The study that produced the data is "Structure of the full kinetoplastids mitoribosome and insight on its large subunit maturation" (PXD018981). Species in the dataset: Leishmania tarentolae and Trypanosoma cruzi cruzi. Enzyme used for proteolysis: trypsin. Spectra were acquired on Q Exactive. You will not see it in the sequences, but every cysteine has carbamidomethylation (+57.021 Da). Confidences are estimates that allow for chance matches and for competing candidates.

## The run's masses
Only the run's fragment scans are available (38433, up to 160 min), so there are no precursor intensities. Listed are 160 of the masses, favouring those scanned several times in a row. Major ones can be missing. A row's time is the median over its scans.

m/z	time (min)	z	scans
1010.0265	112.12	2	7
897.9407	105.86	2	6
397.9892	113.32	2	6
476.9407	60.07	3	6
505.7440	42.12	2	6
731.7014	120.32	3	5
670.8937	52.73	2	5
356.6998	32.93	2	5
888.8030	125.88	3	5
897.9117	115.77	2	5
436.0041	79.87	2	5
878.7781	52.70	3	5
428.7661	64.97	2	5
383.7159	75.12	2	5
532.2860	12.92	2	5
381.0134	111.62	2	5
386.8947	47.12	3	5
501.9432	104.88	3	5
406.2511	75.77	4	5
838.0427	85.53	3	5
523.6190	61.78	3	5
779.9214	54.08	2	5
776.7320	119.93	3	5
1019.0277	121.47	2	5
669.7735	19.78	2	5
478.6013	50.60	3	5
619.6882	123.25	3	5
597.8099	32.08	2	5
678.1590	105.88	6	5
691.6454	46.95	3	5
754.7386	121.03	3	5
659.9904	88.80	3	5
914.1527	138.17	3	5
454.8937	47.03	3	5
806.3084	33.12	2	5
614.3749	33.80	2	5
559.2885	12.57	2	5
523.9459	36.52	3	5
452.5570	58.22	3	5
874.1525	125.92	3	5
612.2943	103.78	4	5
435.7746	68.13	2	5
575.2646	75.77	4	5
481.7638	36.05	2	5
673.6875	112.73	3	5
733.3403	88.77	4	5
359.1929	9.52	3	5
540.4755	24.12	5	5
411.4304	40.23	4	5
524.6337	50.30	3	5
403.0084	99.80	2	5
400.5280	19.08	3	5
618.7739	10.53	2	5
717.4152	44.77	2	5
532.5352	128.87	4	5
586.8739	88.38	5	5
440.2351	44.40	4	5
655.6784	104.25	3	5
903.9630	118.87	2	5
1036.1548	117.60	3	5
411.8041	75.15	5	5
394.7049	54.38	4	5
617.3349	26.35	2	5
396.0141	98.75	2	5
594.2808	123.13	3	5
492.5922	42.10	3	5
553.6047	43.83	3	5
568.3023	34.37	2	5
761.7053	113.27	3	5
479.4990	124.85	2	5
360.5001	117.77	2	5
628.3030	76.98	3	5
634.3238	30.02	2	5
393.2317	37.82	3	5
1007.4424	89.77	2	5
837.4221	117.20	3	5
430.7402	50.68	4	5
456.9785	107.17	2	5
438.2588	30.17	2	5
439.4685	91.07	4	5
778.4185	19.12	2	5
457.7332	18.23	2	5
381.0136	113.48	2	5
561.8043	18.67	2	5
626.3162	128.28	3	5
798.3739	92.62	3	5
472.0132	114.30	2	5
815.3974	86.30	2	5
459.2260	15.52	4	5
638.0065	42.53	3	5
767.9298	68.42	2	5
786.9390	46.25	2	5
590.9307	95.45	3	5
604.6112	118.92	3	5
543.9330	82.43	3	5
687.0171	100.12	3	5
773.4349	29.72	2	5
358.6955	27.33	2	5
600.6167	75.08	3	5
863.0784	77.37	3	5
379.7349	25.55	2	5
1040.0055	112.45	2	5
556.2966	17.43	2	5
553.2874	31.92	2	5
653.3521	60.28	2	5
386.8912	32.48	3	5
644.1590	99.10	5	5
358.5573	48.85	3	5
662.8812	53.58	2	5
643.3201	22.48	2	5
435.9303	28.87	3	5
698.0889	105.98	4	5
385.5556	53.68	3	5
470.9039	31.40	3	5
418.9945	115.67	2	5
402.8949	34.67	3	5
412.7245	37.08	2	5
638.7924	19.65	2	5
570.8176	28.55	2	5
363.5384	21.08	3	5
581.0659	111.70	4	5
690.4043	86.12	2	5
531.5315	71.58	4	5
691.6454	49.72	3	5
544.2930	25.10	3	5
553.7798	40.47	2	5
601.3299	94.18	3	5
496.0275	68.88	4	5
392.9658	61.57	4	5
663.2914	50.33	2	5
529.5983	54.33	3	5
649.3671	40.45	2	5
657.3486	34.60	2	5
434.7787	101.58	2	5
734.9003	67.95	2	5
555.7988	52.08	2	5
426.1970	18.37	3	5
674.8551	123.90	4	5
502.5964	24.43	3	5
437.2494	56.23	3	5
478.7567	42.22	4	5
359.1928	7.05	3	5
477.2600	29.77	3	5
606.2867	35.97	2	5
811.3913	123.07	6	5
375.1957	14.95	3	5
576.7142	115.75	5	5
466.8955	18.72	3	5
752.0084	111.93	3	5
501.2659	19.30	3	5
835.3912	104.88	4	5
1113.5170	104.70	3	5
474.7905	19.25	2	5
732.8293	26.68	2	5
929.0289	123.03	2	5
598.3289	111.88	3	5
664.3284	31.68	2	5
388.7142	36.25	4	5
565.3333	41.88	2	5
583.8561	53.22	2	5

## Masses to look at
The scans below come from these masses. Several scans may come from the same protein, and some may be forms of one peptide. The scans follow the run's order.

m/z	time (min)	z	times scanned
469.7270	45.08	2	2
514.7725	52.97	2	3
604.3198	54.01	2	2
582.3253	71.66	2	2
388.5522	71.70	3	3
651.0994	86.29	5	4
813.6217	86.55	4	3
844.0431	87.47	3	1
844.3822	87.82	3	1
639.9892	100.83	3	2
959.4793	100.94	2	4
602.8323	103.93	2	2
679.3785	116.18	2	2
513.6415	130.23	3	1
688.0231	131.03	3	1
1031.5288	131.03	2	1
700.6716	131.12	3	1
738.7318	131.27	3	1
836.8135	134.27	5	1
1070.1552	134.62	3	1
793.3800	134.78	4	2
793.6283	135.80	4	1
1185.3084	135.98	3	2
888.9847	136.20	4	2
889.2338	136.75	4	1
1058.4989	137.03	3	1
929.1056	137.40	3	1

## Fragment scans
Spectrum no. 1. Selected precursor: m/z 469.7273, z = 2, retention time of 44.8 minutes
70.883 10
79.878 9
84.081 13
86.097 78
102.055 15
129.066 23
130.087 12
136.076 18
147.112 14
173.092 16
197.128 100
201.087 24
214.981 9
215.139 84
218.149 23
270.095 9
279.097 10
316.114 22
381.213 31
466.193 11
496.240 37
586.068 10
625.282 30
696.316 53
Fragment matches: 84.081 imm K-NH3, 86.097 imm L/I, 102.055 a1, 130.087 y1-NH3, 136.076 imm Y, 147.112 y1, 173.092 internal AE-CO, 201.087 internal AE, 215.139 a2, 218.149 y2, 279.097 internal DY, 316.114 internal AED, 381.213 y3, 496.240 y4, 625.282 y5, 696.316 y6
Candidate sequences:
1) EIAEDYAK (firm)
Protein: Uncharacterized protein (ECC02_003325, A0A7J6YAK2, Trypanosoma cruzi)

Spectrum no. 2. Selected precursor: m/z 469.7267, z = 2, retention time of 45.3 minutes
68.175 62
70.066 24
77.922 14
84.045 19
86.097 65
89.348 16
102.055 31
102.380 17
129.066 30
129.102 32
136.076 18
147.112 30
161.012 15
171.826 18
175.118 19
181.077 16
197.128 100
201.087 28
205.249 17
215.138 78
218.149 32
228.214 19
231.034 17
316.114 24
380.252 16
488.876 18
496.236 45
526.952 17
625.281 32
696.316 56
Same precursor as scan 1. Recurring here: that scan's y1, y2, y4, y5 and y6.
Fragment matches: 84.045 imm E-H2O, 86.097 imm L/I, 102.055 a1, 129.102 y1-H2O, 136.076 imm Y, 147.112 y1, 201.087 internal AE, 215.138 a2, 218.149 y2, 316.114 internal AED, 496.236 y4, 625.281 y5, 696.316 y6
Candidate sequences:
1) EIAEDYAK (firm)
Protein: Uncharacterized protein (ECC02_003325, A0A7J6YAK2, Trypanosoma cruzi)

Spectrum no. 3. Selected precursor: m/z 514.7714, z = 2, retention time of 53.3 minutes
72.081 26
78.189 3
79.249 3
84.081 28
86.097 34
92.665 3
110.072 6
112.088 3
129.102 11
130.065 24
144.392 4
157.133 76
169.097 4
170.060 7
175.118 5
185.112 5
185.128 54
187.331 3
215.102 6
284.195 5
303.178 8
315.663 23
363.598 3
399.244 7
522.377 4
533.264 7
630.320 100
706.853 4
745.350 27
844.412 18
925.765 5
Fragment matches: 72.081 imm V, 86.097 imm L/I, 112.088 imm R-NH3, 157.133 a2, 175.118 y1, 185.128 b2, 215.102 internal VD, 284.195 b3, 303.178 y2, 315.663 y5²⁺, 533.264 y4, 630.320 y5, 745.350 y6, 844.412 y7
Candidate sequences:
1) ALVDPTEQR (firm)
Protein: Uncharacterized protein (ECC02_003325, A0A7J6YAK2, Trypanosoma cruzi)

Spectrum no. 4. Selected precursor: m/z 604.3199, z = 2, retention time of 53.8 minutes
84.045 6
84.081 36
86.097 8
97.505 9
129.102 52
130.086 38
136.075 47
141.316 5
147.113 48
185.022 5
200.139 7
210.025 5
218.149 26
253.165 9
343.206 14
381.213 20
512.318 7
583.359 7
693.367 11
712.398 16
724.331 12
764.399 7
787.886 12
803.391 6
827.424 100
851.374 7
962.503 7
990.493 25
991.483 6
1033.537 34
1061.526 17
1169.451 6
Against scan 1, this peptide measures about 269.19 Da heavier. Recurring here: scan 1's y1, y2 and y3.
Fragment matches: 84.045 imm E-H2O, 84.081 imm K-NH3, 86.097 imm L/I, 129.102 y1-H2O, 130.086 y1-NH3, 136.075 imm Y, 147.113 y1, 200.139 y2-H2O, 218.149 y2, 253.165 b2-NH3, 381.213 y3, 512.318 b4, 583.359 b5, 712.398 b6, 827.424 b7, 990.493 b8, 1033.537 a9, 1061.526 b9
Candidate sequences:
1) IREIAEDYAK (firm)
Protein: Uncharacterized protein (ECC02_003325, A0A7J6YAK2, Trypanosoma cruzi)

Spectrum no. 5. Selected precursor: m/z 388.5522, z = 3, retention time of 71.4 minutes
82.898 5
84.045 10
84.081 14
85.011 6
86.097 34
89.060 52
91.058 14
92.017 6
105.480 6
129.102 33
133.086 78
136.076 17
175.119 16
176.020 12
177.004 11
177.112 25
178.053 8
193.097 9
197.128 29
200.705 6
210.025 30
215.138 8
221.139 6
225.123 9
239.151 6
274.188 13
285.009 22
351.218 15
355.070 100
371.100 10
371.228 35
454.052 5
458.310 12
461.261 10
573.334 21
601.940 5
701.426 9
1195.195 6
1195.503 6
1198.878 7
Fragment matches: 84.045 imm E-H2O, 84.081 imm K-NH3, 86.097 imm L/I, 136.076 imm Y, 175.119 y1, 215.138 a2, 225.123 b2-H2O, 274.188 y2, 351.218 y6²⁺, 458.310 y4, 461.261 y8²⁺, 573.334 y5, 701.426 y6
Candidate sequences:
1) ELGYKDALVR (firm)
Protein: Uncharacterized protein (ECC02_003325, A0A7J6YAK2, Trypanosoma cruzi)

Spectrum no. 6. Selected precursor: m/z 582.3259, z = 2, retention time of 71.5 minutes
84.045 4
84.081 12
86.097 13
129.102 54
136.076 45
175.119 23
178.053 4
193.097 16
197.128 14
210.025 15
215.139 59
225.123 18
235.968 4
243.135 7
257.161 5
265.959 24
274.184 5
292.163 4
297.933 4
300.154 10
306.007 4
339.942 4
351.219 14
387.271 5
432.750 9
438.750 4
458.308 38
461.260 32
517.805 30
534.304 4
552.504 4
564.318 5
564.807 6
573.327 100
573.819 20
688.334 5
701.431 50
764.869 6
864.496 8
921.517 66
The same neutral mass as scan 5, at another charge and at about the same time. Shared peaks include scan 5's y1, y2, y4, y5, y6, y6²⁺ and y8²⁺.
Fragment matches: 84.045 imm E-H2O, 84.081 imm K-NH3, 86.097 imm L/I, 136.076 imm Y, 175.119 y1, 215.139 a2, 225.123 b2-H2O, 243.135 b2, 257.161 y2-NH3, 274.184 y2, 292.163 internal YK, 300.154 b3, 351.219 y6²⁺, 387.271 y3, 432.750 y7²⁺, 458.308 y4, 461.260 y8²⁺, 517.805 y9²⁺, 573.327 y5, 688.334 b6-H2O, 701.431 y6, 864.496 y7, 921.517 y8
Candidate sequences:
1) ELGYKDALVR (firm)
Protein: Uncharacterized protein (ECC02_003325, A0A7J6YAK2, Trypanosoma cruzi)

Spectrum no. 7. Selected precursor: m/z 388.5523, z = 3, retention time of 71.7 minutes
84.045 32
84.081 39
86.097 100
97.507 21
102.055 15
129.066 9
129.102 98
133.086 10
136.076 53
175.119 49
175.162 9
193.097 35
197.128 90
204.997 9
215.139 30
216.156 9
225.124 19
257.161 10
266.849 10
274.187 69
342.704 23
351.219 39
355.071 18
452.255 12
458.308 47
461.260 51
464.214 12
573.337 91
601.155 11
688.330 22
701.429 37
The same precursor as scan 5 and at about the same time. The peaks in common include that scan's y1, y2, y4, y5, y6, y6²⁺ and y8²⁺.
Fragment matches: 84.045 imm E-H2O, 84.081 imm K-NH3, 86.097 imm L/I, 102.055 a1, 136.076 imm Y, 175.119 y1, 215.139 a2, 225.124 b2-H2O, 257.161 y2-NH3, 274.187 y2, 342.704 y6-NH3²⁺, 351.219 y6²⁺, 452.255 y8-H2O²⁺, 458.308 y4, 461.260 y8²⁺, 464.214 internal GYKD, 573.337 y5, 688.330 b6-H2O, 701.429 y6
Candidate sequences:
1) ELGYKDALVR (firm)
Protein: Uncharacterized protein (ECC02_003325, A0A7J6YAK2, Trypanosoma cruzi)

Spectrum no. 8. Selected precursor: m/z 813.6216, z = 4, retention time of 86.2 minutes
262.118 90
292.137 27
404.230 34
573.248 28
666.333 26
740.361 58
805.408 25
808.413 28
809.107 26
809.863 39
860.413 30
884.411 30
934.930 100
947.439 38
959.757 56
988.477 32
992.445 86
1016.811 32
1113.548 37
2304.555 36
Fragment matches: 262.118 b3, 292.137 internal GPH, 666.333 b7, 740.361 y12²⁺, 809.107 precursor-H2O⁴⁺, 860.413 b9, 884.411 y14²⁺, 934.930 y15²⁺, 947.439 b10, 959.757 y25³⁺, 988.477 y8, 992.445 y16²⁺
Candidate sequences:
1) GFGLGPHGHSPSHDTCQYNTLNAEEDRVR (good)
Protein: Uncharacterized protein (ECC02_003325, A0A7J6YAK2, Trypanosoma cruzi)

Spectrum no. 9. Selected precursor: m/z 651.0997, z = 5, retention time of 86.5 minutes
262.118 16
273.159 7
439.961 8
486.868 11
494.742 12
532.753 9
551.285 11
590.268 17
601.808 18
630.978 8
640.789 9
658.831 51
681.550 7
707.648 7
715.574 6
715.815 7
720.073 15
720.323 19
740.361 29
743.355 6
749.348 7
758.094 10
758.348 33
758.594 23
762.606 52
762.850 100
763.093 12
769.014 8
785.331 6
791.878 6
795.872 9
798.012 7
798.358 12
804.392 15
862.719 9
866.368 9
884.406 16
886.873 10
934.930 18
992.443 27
The same neutral mass as scan 8, in a different charge state and at about the same time. Recurring here: that scan's b3, y12²⁺, y14²⁺, y15²⁺ and y16²⁺.
Fragment matches: 262.118 b3, 273.159 y4²⁺, 494.742 y8²⁺, 551.285 y9²⁺, 601.808 y10²⁺, 658.831 y11²⁺, 707.648 y17³⁺, 740.361 y12²⁺, 769.014 y19³⁺, 795.872 y13-NH3²⁺, 798.012 y20³⁺, 804.392 y13²⁺, 862.719 y22³⁺, 884.406 y14²⁺, 886.873 b17²⁺, 934.930 y15²⁺, 992.443 y16²⁺
Candidate sequences:
1) GFGLGPHGHSPSHDTCQYNTLNAEEDRVR (firm)
Protein: Uncharacterized protein (ECC02_003325, A0A7J6YAK2, Trypanosoma cruzi)

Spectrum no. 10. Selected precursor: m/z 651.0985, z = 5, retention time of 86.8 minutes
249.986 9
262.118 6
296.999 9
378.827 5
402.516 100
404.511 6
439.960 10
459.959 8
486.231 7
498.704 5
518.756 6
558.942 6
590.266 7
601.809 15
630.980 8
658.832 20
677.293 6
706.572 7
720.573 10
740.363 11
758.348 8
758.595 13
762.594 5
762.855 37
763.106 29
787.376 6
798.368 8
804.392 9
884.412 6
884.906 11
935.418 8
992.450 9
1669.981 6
Same neutral mass as scan 8, in a different charge state. Shared peaks include that scan's b3, y12²⁺, y14²⁺ and y16²⁺.
Fragment matches: 262.118 b3, 486.231 y8-NH3²⁺, 601.809 y10²⁺, 658.832 y11²⁺, 740.363 y12²⁺, 804.392 y13²⁺, 884.412 y14²⁺, 884.906 y14²⁺ isotope, 992.450 y16²⁺
Candidate sequences:
1) GFGLGPHGHSPSHDTCQYNTLNAEEDRVR (good)
Protein: Uncharacterized protein (ECC02_003325, A0A7J6YAK2, Trypanosoma cruzi)

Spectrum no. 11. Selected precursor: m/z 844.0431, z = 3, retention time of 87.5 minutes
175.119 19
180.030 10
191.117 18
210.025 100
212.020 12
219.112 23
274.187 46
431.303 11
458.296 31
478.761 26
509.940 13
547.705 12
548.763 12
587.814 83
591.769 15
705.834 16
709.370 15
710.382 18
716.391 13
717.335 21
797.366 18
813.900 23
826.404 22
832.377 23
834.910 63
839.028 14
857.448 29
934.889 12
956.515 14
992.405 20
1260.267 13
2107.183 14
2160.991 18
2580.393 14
Fragment matches: 175.119 y1, 274.187 y2, 591.769 b10²⁺, 705.834 b12²⁺, 797.366 b7, 832.377 y8, 992.405 y9
Candidate sequences:
1) MADKDVHQWAVEQCADGEADVR (good)
Protein: Uncharacterized protein (ECC02_003325, A0A7J6YAK2, Trypanosoma cruzi)

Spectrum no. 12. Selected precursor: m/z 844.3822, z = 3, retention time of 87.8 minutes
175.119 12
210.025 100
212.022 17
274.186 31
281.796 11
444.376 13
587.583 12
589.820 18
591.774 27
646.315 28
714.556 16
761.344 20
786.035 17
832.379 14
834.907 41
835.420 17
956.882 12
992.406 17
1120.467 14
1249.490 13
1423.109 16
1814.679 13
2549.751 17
Fragment matches: 175.119 y1, 274.186 y2, 591.774 b10²⁺, 646.315 y6, 761.344 y7, 832.379 y8, 992.406 y9, 1120.467 y10
Candidate sequences:
1) MADKDVHQWAVEQCADGEADVR as its M+1 isotope (good)
Protein: Uncharacterized protein (ECC02_003325, A0A7J6YAK2, Trypanosoma cruzi)

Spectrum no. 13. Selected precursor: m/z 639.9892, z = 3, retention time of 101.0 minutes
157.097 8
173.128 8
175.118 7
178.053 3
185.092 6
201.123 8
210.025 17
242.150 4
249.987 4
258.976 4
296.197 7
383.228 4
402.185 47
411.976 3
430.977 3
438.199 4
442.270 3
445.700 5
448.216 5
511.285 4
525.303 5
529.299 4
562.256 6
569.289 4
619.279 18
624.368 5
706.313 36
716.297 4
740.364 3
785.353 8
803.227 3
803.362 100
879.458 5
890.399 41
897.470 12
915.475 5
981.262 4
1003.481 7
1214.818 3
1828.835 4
Fragment matches: 157.097 internal SP-CO, 173.128 a2, 175.118 y1, 185.092 internal SP, 201.123 b2, 242.150 internal LQ, 296.197 b3-H2O, 402.185 y8²⁺, 442.270 b4, 445.700 y9²⁺, 448.216 y4, 525.303 b5-H2O, 562.256 y5, 619.279 y6, 624.368 b6-H2O, 706.313 y7, 785.353 y8-H2O, 803.362 y8, 890.399 y9, 897.470 b9-H2O, 915.475 b9, 1003.481 y10
Candidate sequences:
1) LSLQTVDGTLSPSGNSGER (firm)
Protein: Uncharacterized protein (ECC02_003325, A0A7J6YAK2, Trypanosoma cruzi)

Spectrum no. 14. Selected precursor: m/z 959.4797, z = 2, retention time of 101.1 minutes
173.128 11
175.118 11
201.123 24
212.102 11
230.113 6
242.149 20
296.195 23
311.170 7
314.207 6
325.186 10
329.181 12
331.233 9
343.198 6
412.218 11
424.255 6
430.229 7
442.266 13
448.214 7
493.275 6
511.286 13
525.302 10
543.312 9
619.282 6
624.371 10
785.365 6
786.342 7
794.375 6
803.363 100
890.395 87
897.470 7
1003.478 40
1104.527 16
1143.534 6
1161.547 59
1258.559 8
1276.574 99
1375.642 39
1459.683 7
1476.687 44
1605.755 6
Same neutral mass as scan 13, at another charge and at about the same time. Recurring here: scan 13's b2, b4, y1, y4, y6, y8, y9 and y10.
Fragment matches: 173.128 a2, 175.118 y1, 201.123 b2, 212.102 internal QT-H2O, 230.113 internal QT, 242.149 internal LQ, 296.195 b3-H2O, 311.170 internal SLQ-H2O, 314.207 b3, 325.186 internal LQT-H2O, 329.181 internal SLQ, 343.198 internal LQT, 424.255 b4-H2O, 430.229 internal SLQT, 442.266 b4, 448.214 y4, 525.302 b5-H2O, 543.312 b5, 619.282 y6, 624.371 b6-H2O, 786.342 y8-NH3, 803.363 y8, 890.395 y9, 897.470 b9-H2O, 1003.478 y10, 1104.527 y11, 1143.534 y12-H2O, 1161.547 y12, 1258.559 y13-H2O, 1276.574 y13, 1375.642 y14, 1476.687 y15
Candidate sequences:
1) LSLQTVDGTLSPSGNSGER (firm)
Protein: Uncharacterized protein (ECC02_003325, A0A7J6YAK2, Trypanosoma cruzi)

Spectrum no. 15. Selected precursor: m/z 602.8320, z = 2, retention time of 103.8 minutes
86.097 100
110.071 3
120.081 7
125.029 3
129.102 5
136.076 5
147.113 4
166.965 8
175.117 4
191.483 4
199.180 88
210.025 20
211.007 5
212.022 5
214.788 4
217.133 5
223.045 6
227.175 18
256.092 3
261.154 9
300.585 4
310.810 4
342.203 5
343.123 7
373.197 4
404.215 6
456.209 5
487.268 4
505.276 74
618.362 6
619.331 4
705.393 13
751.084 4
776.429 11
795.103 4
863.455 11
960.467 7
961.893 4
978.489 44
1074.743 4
Fragment matches: 86.097 imm L/I, 120.081 imm F, 129.102 y1-H2O, 147.113 y1, 199.180 a2, 227.175 b2, 261.154 y3, 342.203 b3, 505.276 y5, 618.362 y6, 705.393 y7, 776.429 y8, 863.455 y9, 978.489 y10
Candidate sequences:
1) LIDSASLPFGGK (firm)
Protein: Uncharacterized protein (ECC02_003325, A0A7J6YAK2, Trypanosoma cruzi)

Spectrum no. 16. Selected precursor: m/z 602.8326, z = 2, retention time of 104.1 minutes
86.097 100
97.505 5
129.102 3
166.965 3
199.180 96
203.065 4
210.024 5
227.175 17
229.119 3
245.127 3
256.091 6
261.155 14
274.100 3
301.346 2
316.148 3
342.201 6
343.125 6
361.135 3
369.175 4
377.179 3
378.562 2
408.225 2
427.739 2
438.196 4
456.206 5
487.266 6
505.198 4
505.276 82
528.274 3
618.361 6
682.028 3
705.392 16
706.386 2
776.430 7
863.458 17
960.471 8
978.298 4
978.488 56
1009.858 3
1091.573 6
The same precursor as scan 15 and at about the same time. Recurring here: that scan's b3, y3, y5, y6, y7, y8, y9 and y10.
Fragment matches: 86.097 imm L/I, 129.102 y1-H2O, 199.180 a2, 203.065 internal DS, 227.175 b2, 229.119 internal ID, 245.127 internal PF, 261.155 y3, 316.148 internal IDS, 342.201 b3, 361.135 internal DSAS, 408.225 y4, 505.276 y5, 618.361 y6, 705.392 y7, 776.430 y8, 863.458 y9, 960.471 y10-H2O, 978.488 y10, 1091.573 y11
Candidate sequences:
1) LIDSASLPFGGK (firm)
Protein: Uncharacterized protein (ECC02_003325, A0A7J6YAK2, Trypanosoma cruzi)

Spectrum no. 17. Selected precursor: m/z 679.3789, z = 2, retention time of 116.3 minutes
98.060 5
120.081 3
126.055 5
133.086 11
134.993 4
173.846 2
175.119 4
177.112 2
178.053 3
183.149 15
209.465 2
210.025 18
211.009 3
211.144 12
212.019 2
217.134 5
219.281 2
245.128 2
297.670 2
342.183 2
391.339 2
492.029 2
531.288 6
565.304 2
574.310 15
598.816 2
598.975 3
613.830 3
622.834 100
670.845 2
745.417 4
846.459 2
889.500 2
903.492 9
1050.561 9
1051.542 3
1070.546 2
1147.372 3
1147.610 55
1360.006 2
Fragment matches: 120.081 imm F, 175.119 y1, 183.149 a2, 211.144 b2, 217.134 internal PF-CO, 245.128 internal PF, 342.183 internal PPF, 531.288 y5, 565.304 y11-H2O²⁺, 574.310 y11²⁺, 613.830 y12-H2O²⁺, 622.834 y12²⁺, 745.417 y7, 846.459 y8, 903.492 y9, 1050.561 y10, 1147.610 y11
Candidate sequences:
1) IPPFGTTIGIGER (firm)
Protein: Uncharacterized protein (ECC02_003325, A0A7J6YAK2, Trypanosoma cruzi)

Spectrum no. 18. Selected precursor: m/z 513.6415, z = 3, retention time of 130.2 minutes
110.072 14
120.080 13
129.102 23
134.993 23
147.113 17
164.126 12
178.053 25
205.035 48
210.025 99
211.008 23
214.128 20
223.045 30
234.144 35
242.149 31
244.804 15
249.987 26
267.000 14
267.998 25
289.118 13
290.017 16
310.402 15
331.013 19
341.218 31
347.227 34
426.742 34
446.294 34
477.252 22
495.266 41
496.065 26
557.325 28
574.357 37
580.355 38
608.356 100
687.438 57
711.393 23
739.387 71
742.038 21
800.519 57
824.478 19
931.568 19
Fragment matches: 129.102 y1-H2O, 147.113 y1, 214.128 b2, 234.144 y2, 242.149 internal LQ, 341.218 internal LQV, 347.227 y3, 426.742 b8²⁺, 446.294 y4, 477.252 b5-H2O, 495.266 b5, 557.325 y5-NH3, 574.357 y5, 580.355 a6, 608.356 b6, 687.438 y6, 711.393 a7, 739.387 b7, 800.519 y7, 931.568 y8
Candidate sequences:
1) GRPPSLMLLQVLSK (firm)
Protein: Uncharacterized protein (ECC02_003325, A0A7J6YAK2, Trypanosoma cruzi)

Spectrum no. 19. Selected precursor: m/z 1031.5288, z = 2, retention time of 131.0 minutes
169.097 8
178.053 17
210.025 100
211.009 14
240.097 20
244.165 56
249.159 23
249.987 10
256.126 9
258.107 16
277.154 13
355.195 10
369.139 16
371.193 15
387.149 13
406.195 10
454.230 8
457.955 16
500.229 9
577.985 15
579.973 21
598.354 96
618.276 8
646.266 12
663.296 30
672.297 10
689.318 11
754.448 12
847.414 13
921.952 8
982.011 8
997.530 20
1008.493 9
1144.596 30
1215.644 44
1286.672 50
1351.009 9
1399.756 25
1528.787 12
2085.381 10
Fragment matches: 169.097 internal PA, 240.097 internal EQ-H2O, 244.165 y2, 249.159 a2, 256.126 internal PAS, 258.107 internal EQ, 277.154 b2, 355.195 internal VPAS, 369.139 internal EQE-H2O, 371.193 internal LEQ, 387.149 internal EQE, 406.195 b3, 598.354 y6, 646.266 b5-NH3, 663.296 b5, 754.448 y8, 847.414 b7, 997.530 y10, 1144.596 y11, 1215.644 y12, 1286.672 y13, 1399.756 y14, 1528.787 y15
Candidate sequences:
1) YLEQEIAAFNEGVPASVPK (firm)
Protein: Uncharacterized protein (ECC02_003325, A0A7J6YAK2, Trypanosoma cruzi)

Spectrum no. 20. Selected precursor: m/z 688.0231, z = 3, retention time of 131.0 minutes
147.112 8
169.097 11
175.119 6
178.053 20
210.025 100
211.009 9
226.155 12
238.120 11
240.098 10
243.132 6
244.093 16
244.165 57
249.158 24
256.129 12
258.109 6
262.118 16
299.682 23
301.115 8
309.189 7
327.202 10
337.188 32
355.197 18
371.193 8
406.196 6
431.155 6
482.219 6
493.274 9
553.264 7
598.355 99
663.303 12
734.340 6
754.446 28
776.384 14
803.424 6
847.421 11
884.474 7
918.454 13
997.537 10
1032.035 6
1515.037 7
The same neutral mass as scan 19, at another charge and at about the same time. Shared peaks include scan 19's b3, b5, b7, y2, y6, y8 and y10.
Fragment matches: 147.112 y1, 169.097 internal PA, 226.155 y2-H2O, 238.120 internal PAS-H2O, 240.098 internal EQ-H2O, 243.132 internal LE, 244.093 internal NE, 244.165 y2, 249.158 a2, 256.129 internal PAS, 258.109 internal EQ, 262.118 internal FN, 299.682 y6²⁺, 301.115 internal NEG, 355.197 internal VPAS, 371.193 internal LEQ, 406.196 b3, 598.355 y6, 663.303 b5, 754.446 y8, 776.384 b6, 847.421 b7, 918.454 b8, 997.537 y10
Candidate sequences:
1) YLEQEIAAFNEGVPASVPK (firm)
Protein: Uncharacterized protein (ECC02_003325, A0A7J6YAK2, Trypanosoma cruzi)

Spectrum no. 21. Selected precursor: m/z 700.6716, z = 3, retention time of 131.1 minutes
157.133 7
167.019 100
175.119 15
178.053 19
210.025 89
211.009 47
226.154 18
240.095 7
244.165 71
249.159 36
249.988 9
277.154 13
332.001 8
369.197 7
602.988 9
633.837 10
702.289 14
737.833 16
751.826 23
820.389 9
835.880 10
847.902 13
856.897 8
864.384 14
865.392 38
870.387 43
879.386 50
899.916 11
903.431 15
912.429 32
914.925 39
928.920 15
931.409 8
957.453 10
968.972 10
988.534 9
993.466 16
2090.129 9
Fragment matches: 226.154 y2-H2O, 244.165 y2, 249.159 a2, 277.154 b2, 847.902 y16²⁺, 903.431 y17-H2O²⁺, 912.429 y17²⁺, 968.972 y18²⁺
Candidate sequences:
1) YLEQEIAAFNEGVPASVPK, carrying a calcium ion in place of two protons (+37.947 Da) at an undetermined site (tentative)
Protein: Uncharacterized protein (ECC02_003325, A0A7J6YAK2, Trypanosoma cruzi), if the peptide is right

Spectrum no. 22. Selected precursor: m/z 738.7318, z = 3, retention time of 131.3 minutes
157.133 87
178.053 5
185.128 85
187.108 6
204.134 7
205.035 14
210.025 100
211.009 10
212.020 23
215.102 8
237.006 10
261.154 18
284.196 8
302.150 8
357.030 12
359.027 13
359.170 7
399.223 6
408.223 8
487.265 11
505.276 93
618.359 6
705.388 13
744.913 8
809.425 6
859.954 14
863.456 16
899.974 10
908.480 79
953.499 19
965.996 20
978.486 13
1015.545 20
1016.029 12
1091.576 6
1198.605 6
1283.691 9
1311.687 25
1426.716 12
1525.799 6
Relative to scan 16, the neutral mass is about 1009.52 Da heavier. Recurring here: scan 16's y3, y4, y5, y6, y7, y9, y10 and y11.
Fragment matches: 157.133 a2, 185.128 b2, 187.108 y2-NH3, 204.134 y2, 215.102 internal VD, 261.154 y3, 284.196 b3, 302.150 internal PFG, 359.170 internal PFGG, 399.223 b4, 408.223 y4, 505.276 y5, 618.359 y6, 705.388 y7, 744.913 y14²⁺, 809.425 y15²⁺, 859.954 y16²⁺, 863.456 y9, 899.974 y17-NH3²⁺, 908.480 y17²⁺, 965.996 y18²⁺, 978.486 y10, 1091.576 y11
Candidate sequences:
1) ALVDPTEQRLIDSASLPFGGK (firm)
Protein: Uncharacterized protein (ECC02_003325, A0A7J6YAK2, Trypanosoma cruzi)

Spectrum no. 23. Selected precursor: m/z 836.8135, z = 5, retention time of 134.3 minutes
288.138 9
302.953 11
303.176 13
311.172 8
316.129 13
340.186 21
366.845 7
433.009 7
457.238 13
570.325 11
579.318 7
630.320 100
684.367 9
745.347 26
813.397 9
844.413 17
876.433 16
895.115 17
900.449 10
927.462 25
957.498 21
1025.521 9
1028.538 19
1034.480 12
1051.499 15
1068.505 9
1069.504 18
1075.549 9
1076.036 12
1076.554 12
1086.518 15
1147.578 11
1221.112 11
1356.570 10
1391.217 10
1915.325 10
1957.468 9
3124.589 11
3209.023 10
Relative to scan 3, the neutral mass is about 3151.50 Da heavier. Shared peaks include scan 3's y2, y5, y6 and y7.
Fragment matches: 303.176 y2, 311.172 b3-H2O, 316.129 internal WE, 340.186 internal EPL, 457.238 b4, 570.325 b5, 630.320 y5, 684.367 b6, 745.347 y6, 844.413 y7, 900.449 b8, 957.498 y8, 1025.521 y17²⁺, 1028.538 y9, 1051.499 b25³⁺, 1068.505 b9-H2O, 1069.504 b9-NH3, 1086.518 b9
Candidate sequences:
1) NTLQLNESWWEPLEFGWEQHNKEQKALVDPTEQR (good)
Protein: Uncharacterized protein (ECC02_003325, A0A7J6YAK2, Trypanosoma cruzi)

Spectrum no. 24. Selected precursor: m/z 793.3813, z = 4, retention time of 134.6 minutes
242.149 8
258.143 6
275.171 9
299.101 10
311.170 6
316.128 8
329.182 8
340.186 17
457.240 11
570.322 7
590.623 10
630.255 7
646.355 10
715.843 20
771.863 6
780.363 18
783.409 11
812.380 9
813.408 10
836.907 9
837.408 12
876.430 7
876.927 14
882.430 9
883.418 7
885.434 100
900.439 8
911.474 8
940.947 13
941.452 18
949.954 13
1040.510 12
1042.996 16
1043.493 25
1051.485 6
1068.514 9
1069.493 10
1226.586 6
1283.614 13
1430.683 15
Relative to scan 23, the neutral mass is about 1009.54 Da lighter. Recurring here: that scan's b4, b5 and b8.
Fragment matches: 242.149 internal LQ, 258.143 y2-NH3, 275.171 y2, 311.170 b3-H2O, 316.128 internal WE, 329.182 b3, 340.186 internal EPL, 457.240 b4, 570.322 b5, 590.623 y14³⁺, 646.355 y5, 715.843 y11²⁺, 780.363 y12²⁺, 783.409 y6, 813.408 b7, 836.907 y13²⁺, 837.408 y13²⁺ isotope, 876.430 y14-H2O²⁺, 876.927 y14-NH3²⁺, 882.430 b8-H2O, 883.418 b8-NH3, 885.434 y14²⁺, 900.439 b8, 911.474 y7, 940.947 y15-H2O²⁺, 941.452 y15-H2O²⁺ isotope, 949.954 y15²⁺, 1040.510 y8, 1042.996 y16²⁺, 1043.493 y16²⁺ isotope, 1068.514 b9-H2O, 1069.493 b9-NH3, 1226.586 y9, 1283.614 y10, 1430.683 y11
Candidate sequences:
1) NTLQLNESWWEPLEFGWEQHNKEQK (firm)
Protein: Uncharacterized protein (ECC02_003325, A0A7J6YAK2, Trypanosoma cruzi)

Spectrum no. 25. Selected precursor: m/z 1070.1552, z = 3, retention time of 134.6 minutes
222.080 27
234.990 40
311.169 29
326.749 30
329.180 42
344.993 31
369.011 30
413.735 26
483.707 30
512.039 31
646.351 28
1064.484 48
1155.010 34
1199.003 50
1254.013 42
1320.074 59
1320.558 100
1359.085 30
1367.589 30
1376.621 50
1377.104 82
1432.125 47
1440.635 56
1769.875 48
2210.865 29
Fragment matches: 311.169 b3-H2O, 329.180 b3, 646.351 y5, 1064.484 precursor-NH3³⁺, 1155.010 y17²⁺, 1320.074 y20²⁺, 1367.589 y21-H2O²⁺, 1376.621 y21²⁺, 1432.125 y22-NH3²⁺, 1440.635 y22²⁺, 1769.875 y14
Candidate sequences:
1) NTLQLNESWWEPLEFGWEQHNKEQK, carrying a potassium ion in place of a proton (+37.956 Da) at an undetermined site (tentative)
Protein: Uncharacterized protein (ECC02_003325, A0A7J6YAK2, Trypanosoma cruzi), if the peptide is right

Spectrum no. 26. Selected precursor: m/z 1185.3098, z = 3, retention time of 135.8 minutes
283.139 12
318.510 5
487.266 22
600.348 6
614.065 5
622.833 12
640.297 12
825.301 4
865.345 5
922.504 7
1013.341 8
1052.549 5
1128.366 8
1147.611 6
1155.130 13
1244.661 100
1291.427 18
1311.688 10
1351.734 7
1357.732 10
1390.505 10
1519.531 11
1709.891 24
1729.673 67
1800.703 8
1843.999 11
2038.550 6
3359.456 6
Fragment matches: 487.266 internal PFGGK, 600.348 internal PFGGKI, 622.833 y12²⁺, 922.504 y18²⁺, 1147.611 y11, 1155.130 b22²⁺, 1244.661 y12, 1351.734 b12, 1357.732 y13, 1709.891 b16, 1843.999 y18
Candidate sequences:
1) ALVDPTEQRLIDSASLPFGGKIPPFGTTIGIGER as its M+1 isotope (tentative)
Protein: Uncharacterized protein (ECC02_003325, A0A7J6YAK2, Trypanosoma cruzi), if the peptide is right

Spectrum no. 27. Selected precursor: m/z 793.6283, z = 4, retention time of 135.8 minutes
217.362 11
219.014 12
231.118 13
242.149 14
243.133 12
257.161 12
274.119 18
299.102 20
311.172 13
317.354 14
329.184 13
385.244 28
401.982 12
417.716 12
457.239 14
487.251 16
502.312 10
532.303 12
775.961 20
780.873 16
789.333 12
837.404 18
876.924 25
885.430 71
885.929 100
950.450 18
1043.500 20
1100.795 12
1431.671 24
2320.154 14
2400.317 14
Relative to scan 24, the neutral mass is about 0.99 Da heavier. The peaks in common include scan 24's b3 and b4. Moved by the same mass, divided by the ion's charge: scan 24's y11 to 1431.671, y13²⁺ to 837.404, y14²⁺ to 885.929, y15²⁺ to 950.450, y16²⁺ to 1043.500.
Fragment matches: 242.149 internal LQ, 243.133 internal LE, 257.161 y2-H2O, 274.119 internal SW, 311.172 b3-H2O, 329.184 b3, 457.239 b4, 532.303 y4, 837.404 y13²⁺, 876.924 y14-H2O²⁺, 885.929 y14²⁺, 950.450 y15²⁺, 1043.500 y16²⁺, 1431.671 y11
Candidate sequences:
1) NTLQLNESWWEPLEFGWEQHN[Deamidated]KEQK (fair)
2) NTLQLNESWWEPLEFGWEQ[Deamidated]HNKEQK (speculative)
Protein: Uncharacterized protein (ECC02_003325, A0A7J6YAK2, Trypanosoma cruzi)

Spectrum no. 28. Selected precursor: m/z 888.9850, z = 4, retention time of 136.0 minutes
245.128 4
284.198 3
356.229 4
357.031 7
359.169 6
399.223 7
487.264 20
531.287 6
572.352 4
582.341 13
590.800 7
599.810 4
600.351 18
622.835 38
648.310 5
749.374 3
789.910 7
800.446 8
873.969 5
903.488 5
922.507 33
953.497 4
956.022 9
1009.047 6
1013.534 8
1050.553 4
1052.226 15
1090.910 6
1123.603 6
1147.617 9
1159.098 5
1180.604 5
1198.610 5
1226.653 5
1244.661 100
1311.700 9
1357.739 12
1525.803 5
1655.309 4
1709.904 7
Relative to scan 17, this peptide measures about 2195.17 Da heavier. Shared peaks include scan 17's y5, y9, y10, y11 and y12²⁺.
Fragment matches: 245.128 internal PF, 284.198 b3, 356.229 internal GGKI, 359.169 internal PFGG, 399.223 b4, 487.264 internal PFGGK, 531.287 y5, 600.351 internal PFGGKI, 622.835 y12²⁺, 789.910 b15-H2O²⁺, 800.446 y16²⁺, 873.969 y17²⁺, 903.488 y9, 922.507 y18²⁺, 1050.553 y10, 1052.226 y30³⁺, 1123.603 b10, 1147.617 y11, 1159.098 y23²⁺, 1226.653 y12-H2O, 1244.661 y12, 1357.739 y13, 1709.904 b16
Candidate sequences:
1) ALVDPTEQRLIDSASLPFGGKIPPFGTTIGIGER (good)
Protein: Uncharacterized protein (ECC02_003325, A0A7J6YAK2, Trypanosoma cruzi)

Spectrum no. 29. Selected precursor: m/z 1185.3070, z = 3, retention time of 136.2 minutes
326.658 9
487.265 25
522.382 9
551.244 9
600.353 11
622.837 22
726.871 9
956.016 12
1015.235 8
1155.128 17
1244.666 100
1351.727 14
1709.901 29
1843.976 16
Fragment matches: 487.265 internal PFGGK, 600.353 internal PFGGKI, 622.837 y12²⁺, 1155.128 b22²⁺, 1244.666 y12, 1351.727 b12, 1709.901 b16
Candidate sequences:
1) ALVDPTEQRLIDSASLPFGGKIPPFGTTIGIGER as its M+1 isotope (tentative)
Protein: Uncharacterized protein (ECC02_003325, A0A7J6YAK2, Trypanosoma cruzi), if the peptide is right

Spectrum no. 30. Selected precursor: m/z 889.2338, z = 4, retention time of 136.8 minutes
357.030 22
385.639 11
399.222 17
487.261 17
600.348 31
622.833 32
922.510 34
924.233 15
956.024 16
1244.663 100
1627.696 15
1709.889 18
Fragment matches: 399.222 b4, 600.348 internal PFGGKI, 622.833 y12²⁺, 922.510 y18²⁺, 1244.663 y12, 1709.889 b16
Candidate sequences:
1) ALVDPTEQRLIDSASLPFGGKIPPFGTTIGIGER as its M+1 isotope (tentative)
Protein: Uncharacterized protein (ECC02_003325, A0A7J6YAK2, Trypanosoma cruzi), if the peptide is right

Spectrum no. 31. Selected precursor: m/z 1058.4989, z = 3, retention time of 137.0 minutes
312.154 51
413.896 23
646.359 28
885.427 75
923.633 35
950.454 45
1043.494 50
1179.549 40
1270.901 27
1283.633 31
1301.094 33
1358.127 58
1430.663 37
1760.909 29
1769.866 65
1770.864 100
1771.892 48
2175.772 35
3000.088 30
Fragment matches: 312.154 b3-H2O, 646.359 y5, 885.427 y14²⁺, 1179.549 y18²⁺, 1283.633 y10, 1301.094 y20²⁺, 1430.663 y11, 1769.866 y14, 1770.864 y14 isotope
Candidate sequences:
1) N[Deamidated]TLQLNESWWEPLEFGWEQHNKEQK as its M+2 isotope (fair)
2) NTLQLN[Deamidated]ESWWEPLEFGWEQHNKEQK as its M+2 isotope (speculative)
Protein: Uncharacterized protein (ECC02_003325, A0A7J6YAK2, Trypanosoma cruzi)

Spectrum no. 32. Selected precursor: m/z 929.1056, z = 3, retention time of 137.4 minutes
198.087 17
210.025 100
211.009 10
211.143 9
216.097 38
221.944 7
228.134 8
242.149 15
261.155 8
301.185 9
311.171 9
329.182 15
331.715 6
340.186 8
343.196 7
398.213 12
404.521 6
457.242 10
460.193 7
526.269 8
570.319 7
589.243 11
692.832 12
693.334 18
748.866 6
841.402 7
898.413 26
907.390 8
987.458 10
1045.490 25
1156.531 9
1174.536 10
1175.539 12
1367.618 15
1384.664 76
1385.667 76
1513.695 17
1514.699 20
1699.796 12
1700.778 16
Relative to scan 24, this peptide measures about 385.20 Da lighter. Shared peaks include scan 24's b3, b4 and b5. Shifted by that mass: that scan's y5 to 261.155 (y2 here), y6 to 398.213 (y3 here), y7 to 526.269 (y4 here), y9 to 841.402 (y6 here), y10 to 898.413 (y7 here).
Fragment matches: 198.087 b2-H2O, 211.143 internal PL, 216.097 b2, 228.134 internal LN, 242.149 internal LQ, 261.155 y2, 301.185 a3, 311.171 b3-H2O, 329.182 b3, 340.186 internal EPL, 343.196 internal TLQ, 398.213 y3, 457.242 b4, 460.193 internal SWW, 526.269 y4, 570.319 b5, 589.243 internal ESWW, 692.832 y11²⁺, 693.334 y11²⁺ isotope, 841.402 y6, 898.413 y7, 1045.490 y8, 1156.531 y9-H2O, 1174.536 y9, 1175.539 y9 isotope, 1367.618 y11-NH3, 1384.664 y11, 1385.667 y11 isotope, 1513.695 y12, 1514.699 y12 isotope, 1699.796 y13
Candidate sequences:
1) NTLQLNESWWEPLEFGWEQHNK (firm)
Protein: Uncharacterized protein (ECC02_003325, A0A7J6YAK2, Trypanosoma cruzi)

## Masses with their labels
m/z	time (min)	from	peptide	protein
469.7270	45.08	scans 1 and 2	EIAEDYAK	Uncharacterized protein (A0A7J6YAK2)
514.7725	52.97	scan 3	ALVDPTEQR	Uncharacterized protein (A0A7J6YAK2)
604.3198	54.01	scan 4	IREIAEDYAK	Uncharacterized protein (A0A7J6YAK2)
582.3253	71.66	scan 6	ELGYKDALVR	Uncharacterized protein (A0A7J6YAK2)
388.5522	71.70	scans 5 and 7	ELGYKDALVR	Uncharacterized protein (A0A7J6YAK2)
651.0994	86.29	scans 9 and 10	GFGLGPHGHSPSHDTCQYNTLNAEEDRVR	Uncharacterized protein (A0A7J6YAK2)
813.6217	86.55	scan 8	GFGLGPHGHSPSHDTCQYNTLNAEEDRVR	Uncharacterized protein (A0A7J6YAK2)
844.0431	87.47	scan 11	MADKDVHQWAVEQCADGEADVR	Uncharacterized protein (A0A7J6YAK2)
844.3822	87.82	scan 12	MADKDVHQWAVEQCADGEADVR as its M+1 isotope	Uncharacterized protein (A0A7J6YAK2)
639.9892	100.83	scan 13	LSLQTVDGTLSPSGNSGER	Uncharacterized protein (A0A7J6YAK2)
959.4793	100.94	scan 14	LSLQTVDGTLSPSGNSGER	Uncharacterized protein (A0A7J6YAK2)
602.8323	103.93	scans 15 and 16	LIDSASLPFGGK	Uncharacterized protein (A0A7J6YAK2)
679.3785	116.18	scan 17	IPPFGTTIGIGER	Uncharacterized protein (A0A7J6YAK2)
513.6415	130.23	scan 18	GRPPSLMLLQVLSK	Uncharacterized protein (A0A7J6YAK2)
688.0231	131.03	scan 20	YLEQEIAAFNEGVPASVPK	Uncharacterized protein (A0A7J6YAK2)
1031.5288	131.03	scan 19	YLEQEIAAFNEGVPASVPK	Uncharacterized protein (A0A7J6YAK2)
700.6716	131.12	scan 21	YLEQEIAAFNEGVPASVPK with a calcium ion in place of two protons (+37.947 Da) (unlocalised) (only a guess)	Uncharacterized protein (A0A7J6YAK2), if the peptide is right
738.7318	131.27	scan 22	ALVDPTEQRLIDSASLPFGGK	Uncharacterized protein (A0A7J6YAK2)
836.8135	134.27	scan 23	NTLQLNESWWEPLEFGWEQHNKEQKALVDPTEQR	Uncharacterized protein (A0A7J6YAK2)
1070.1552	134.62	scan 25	NTLQLNESWWEPLEFGWEQHNKEQK + a potassium ion in place of a proton (+37.956 Da) (site open) (only a guess)	Uncharacterized protein (A0A7J6YAK2), if the peptide is right
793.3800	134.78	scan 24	NTLQLNESWWEPLEFGWEQHNKEQK	Uncharacterized protein (A0A7J6YAK2)
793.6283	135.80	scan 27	NTLQLNESWWEPLEFGWEQHN[Deamidated]KEQK (site uncertain)	Uncharacterized protein (A0A7J6YAK2)
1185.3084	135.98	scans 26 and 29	ALVDPTEQRLIDSASLPFGGKIPPFGTTIGIGER as its M+1 isotope (uncertain)	Uncharacterized protein (A0A7J6YAK2), if the peptide is right
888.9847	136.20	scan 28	ALVDPTEQRLIDSASLPFGGKIPPFGTTIGIGER	Uncharacterized protein (A0A7J6YAK2)
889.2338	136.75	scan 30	ALVDPTEQRLIDSASLPFGGKIPPFGTTIGIGER as its M+1 isotope (uncertain)	Uncharacterized protein (A0A7J6YAK2), if the peptide is right
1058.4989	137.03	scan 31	N[Deamidated]TLQLNESWWEPLEFGWEQHNKEQK as its M+2 isotope (uncertain)	Uncharacterized protein (A0A7J6YAK2)
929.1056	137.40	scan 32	NTLQLNESWWEPLEFGWEQHNK	Uncharacterized protein (A0A7J6YAK2)

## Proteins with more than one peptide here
- Scans 1, 2, 3, 4, 5, 6, 7, 8, 9, 10, 11, 12, 13, 14, 15, 16, 17, 18, 19, 20, 22, 23, 24, 27, 28, 31 and 32: 16 peptides of Uncharacterized protein (ECC02_003325, A0A7J6YAK2, Trypanosoma cruzi). These scans cover residues 1007-1114, 1120-1141 and 1154-1205 of its 1827 residues. Scans 21, 25, 26, 29 and 30 may belong here too.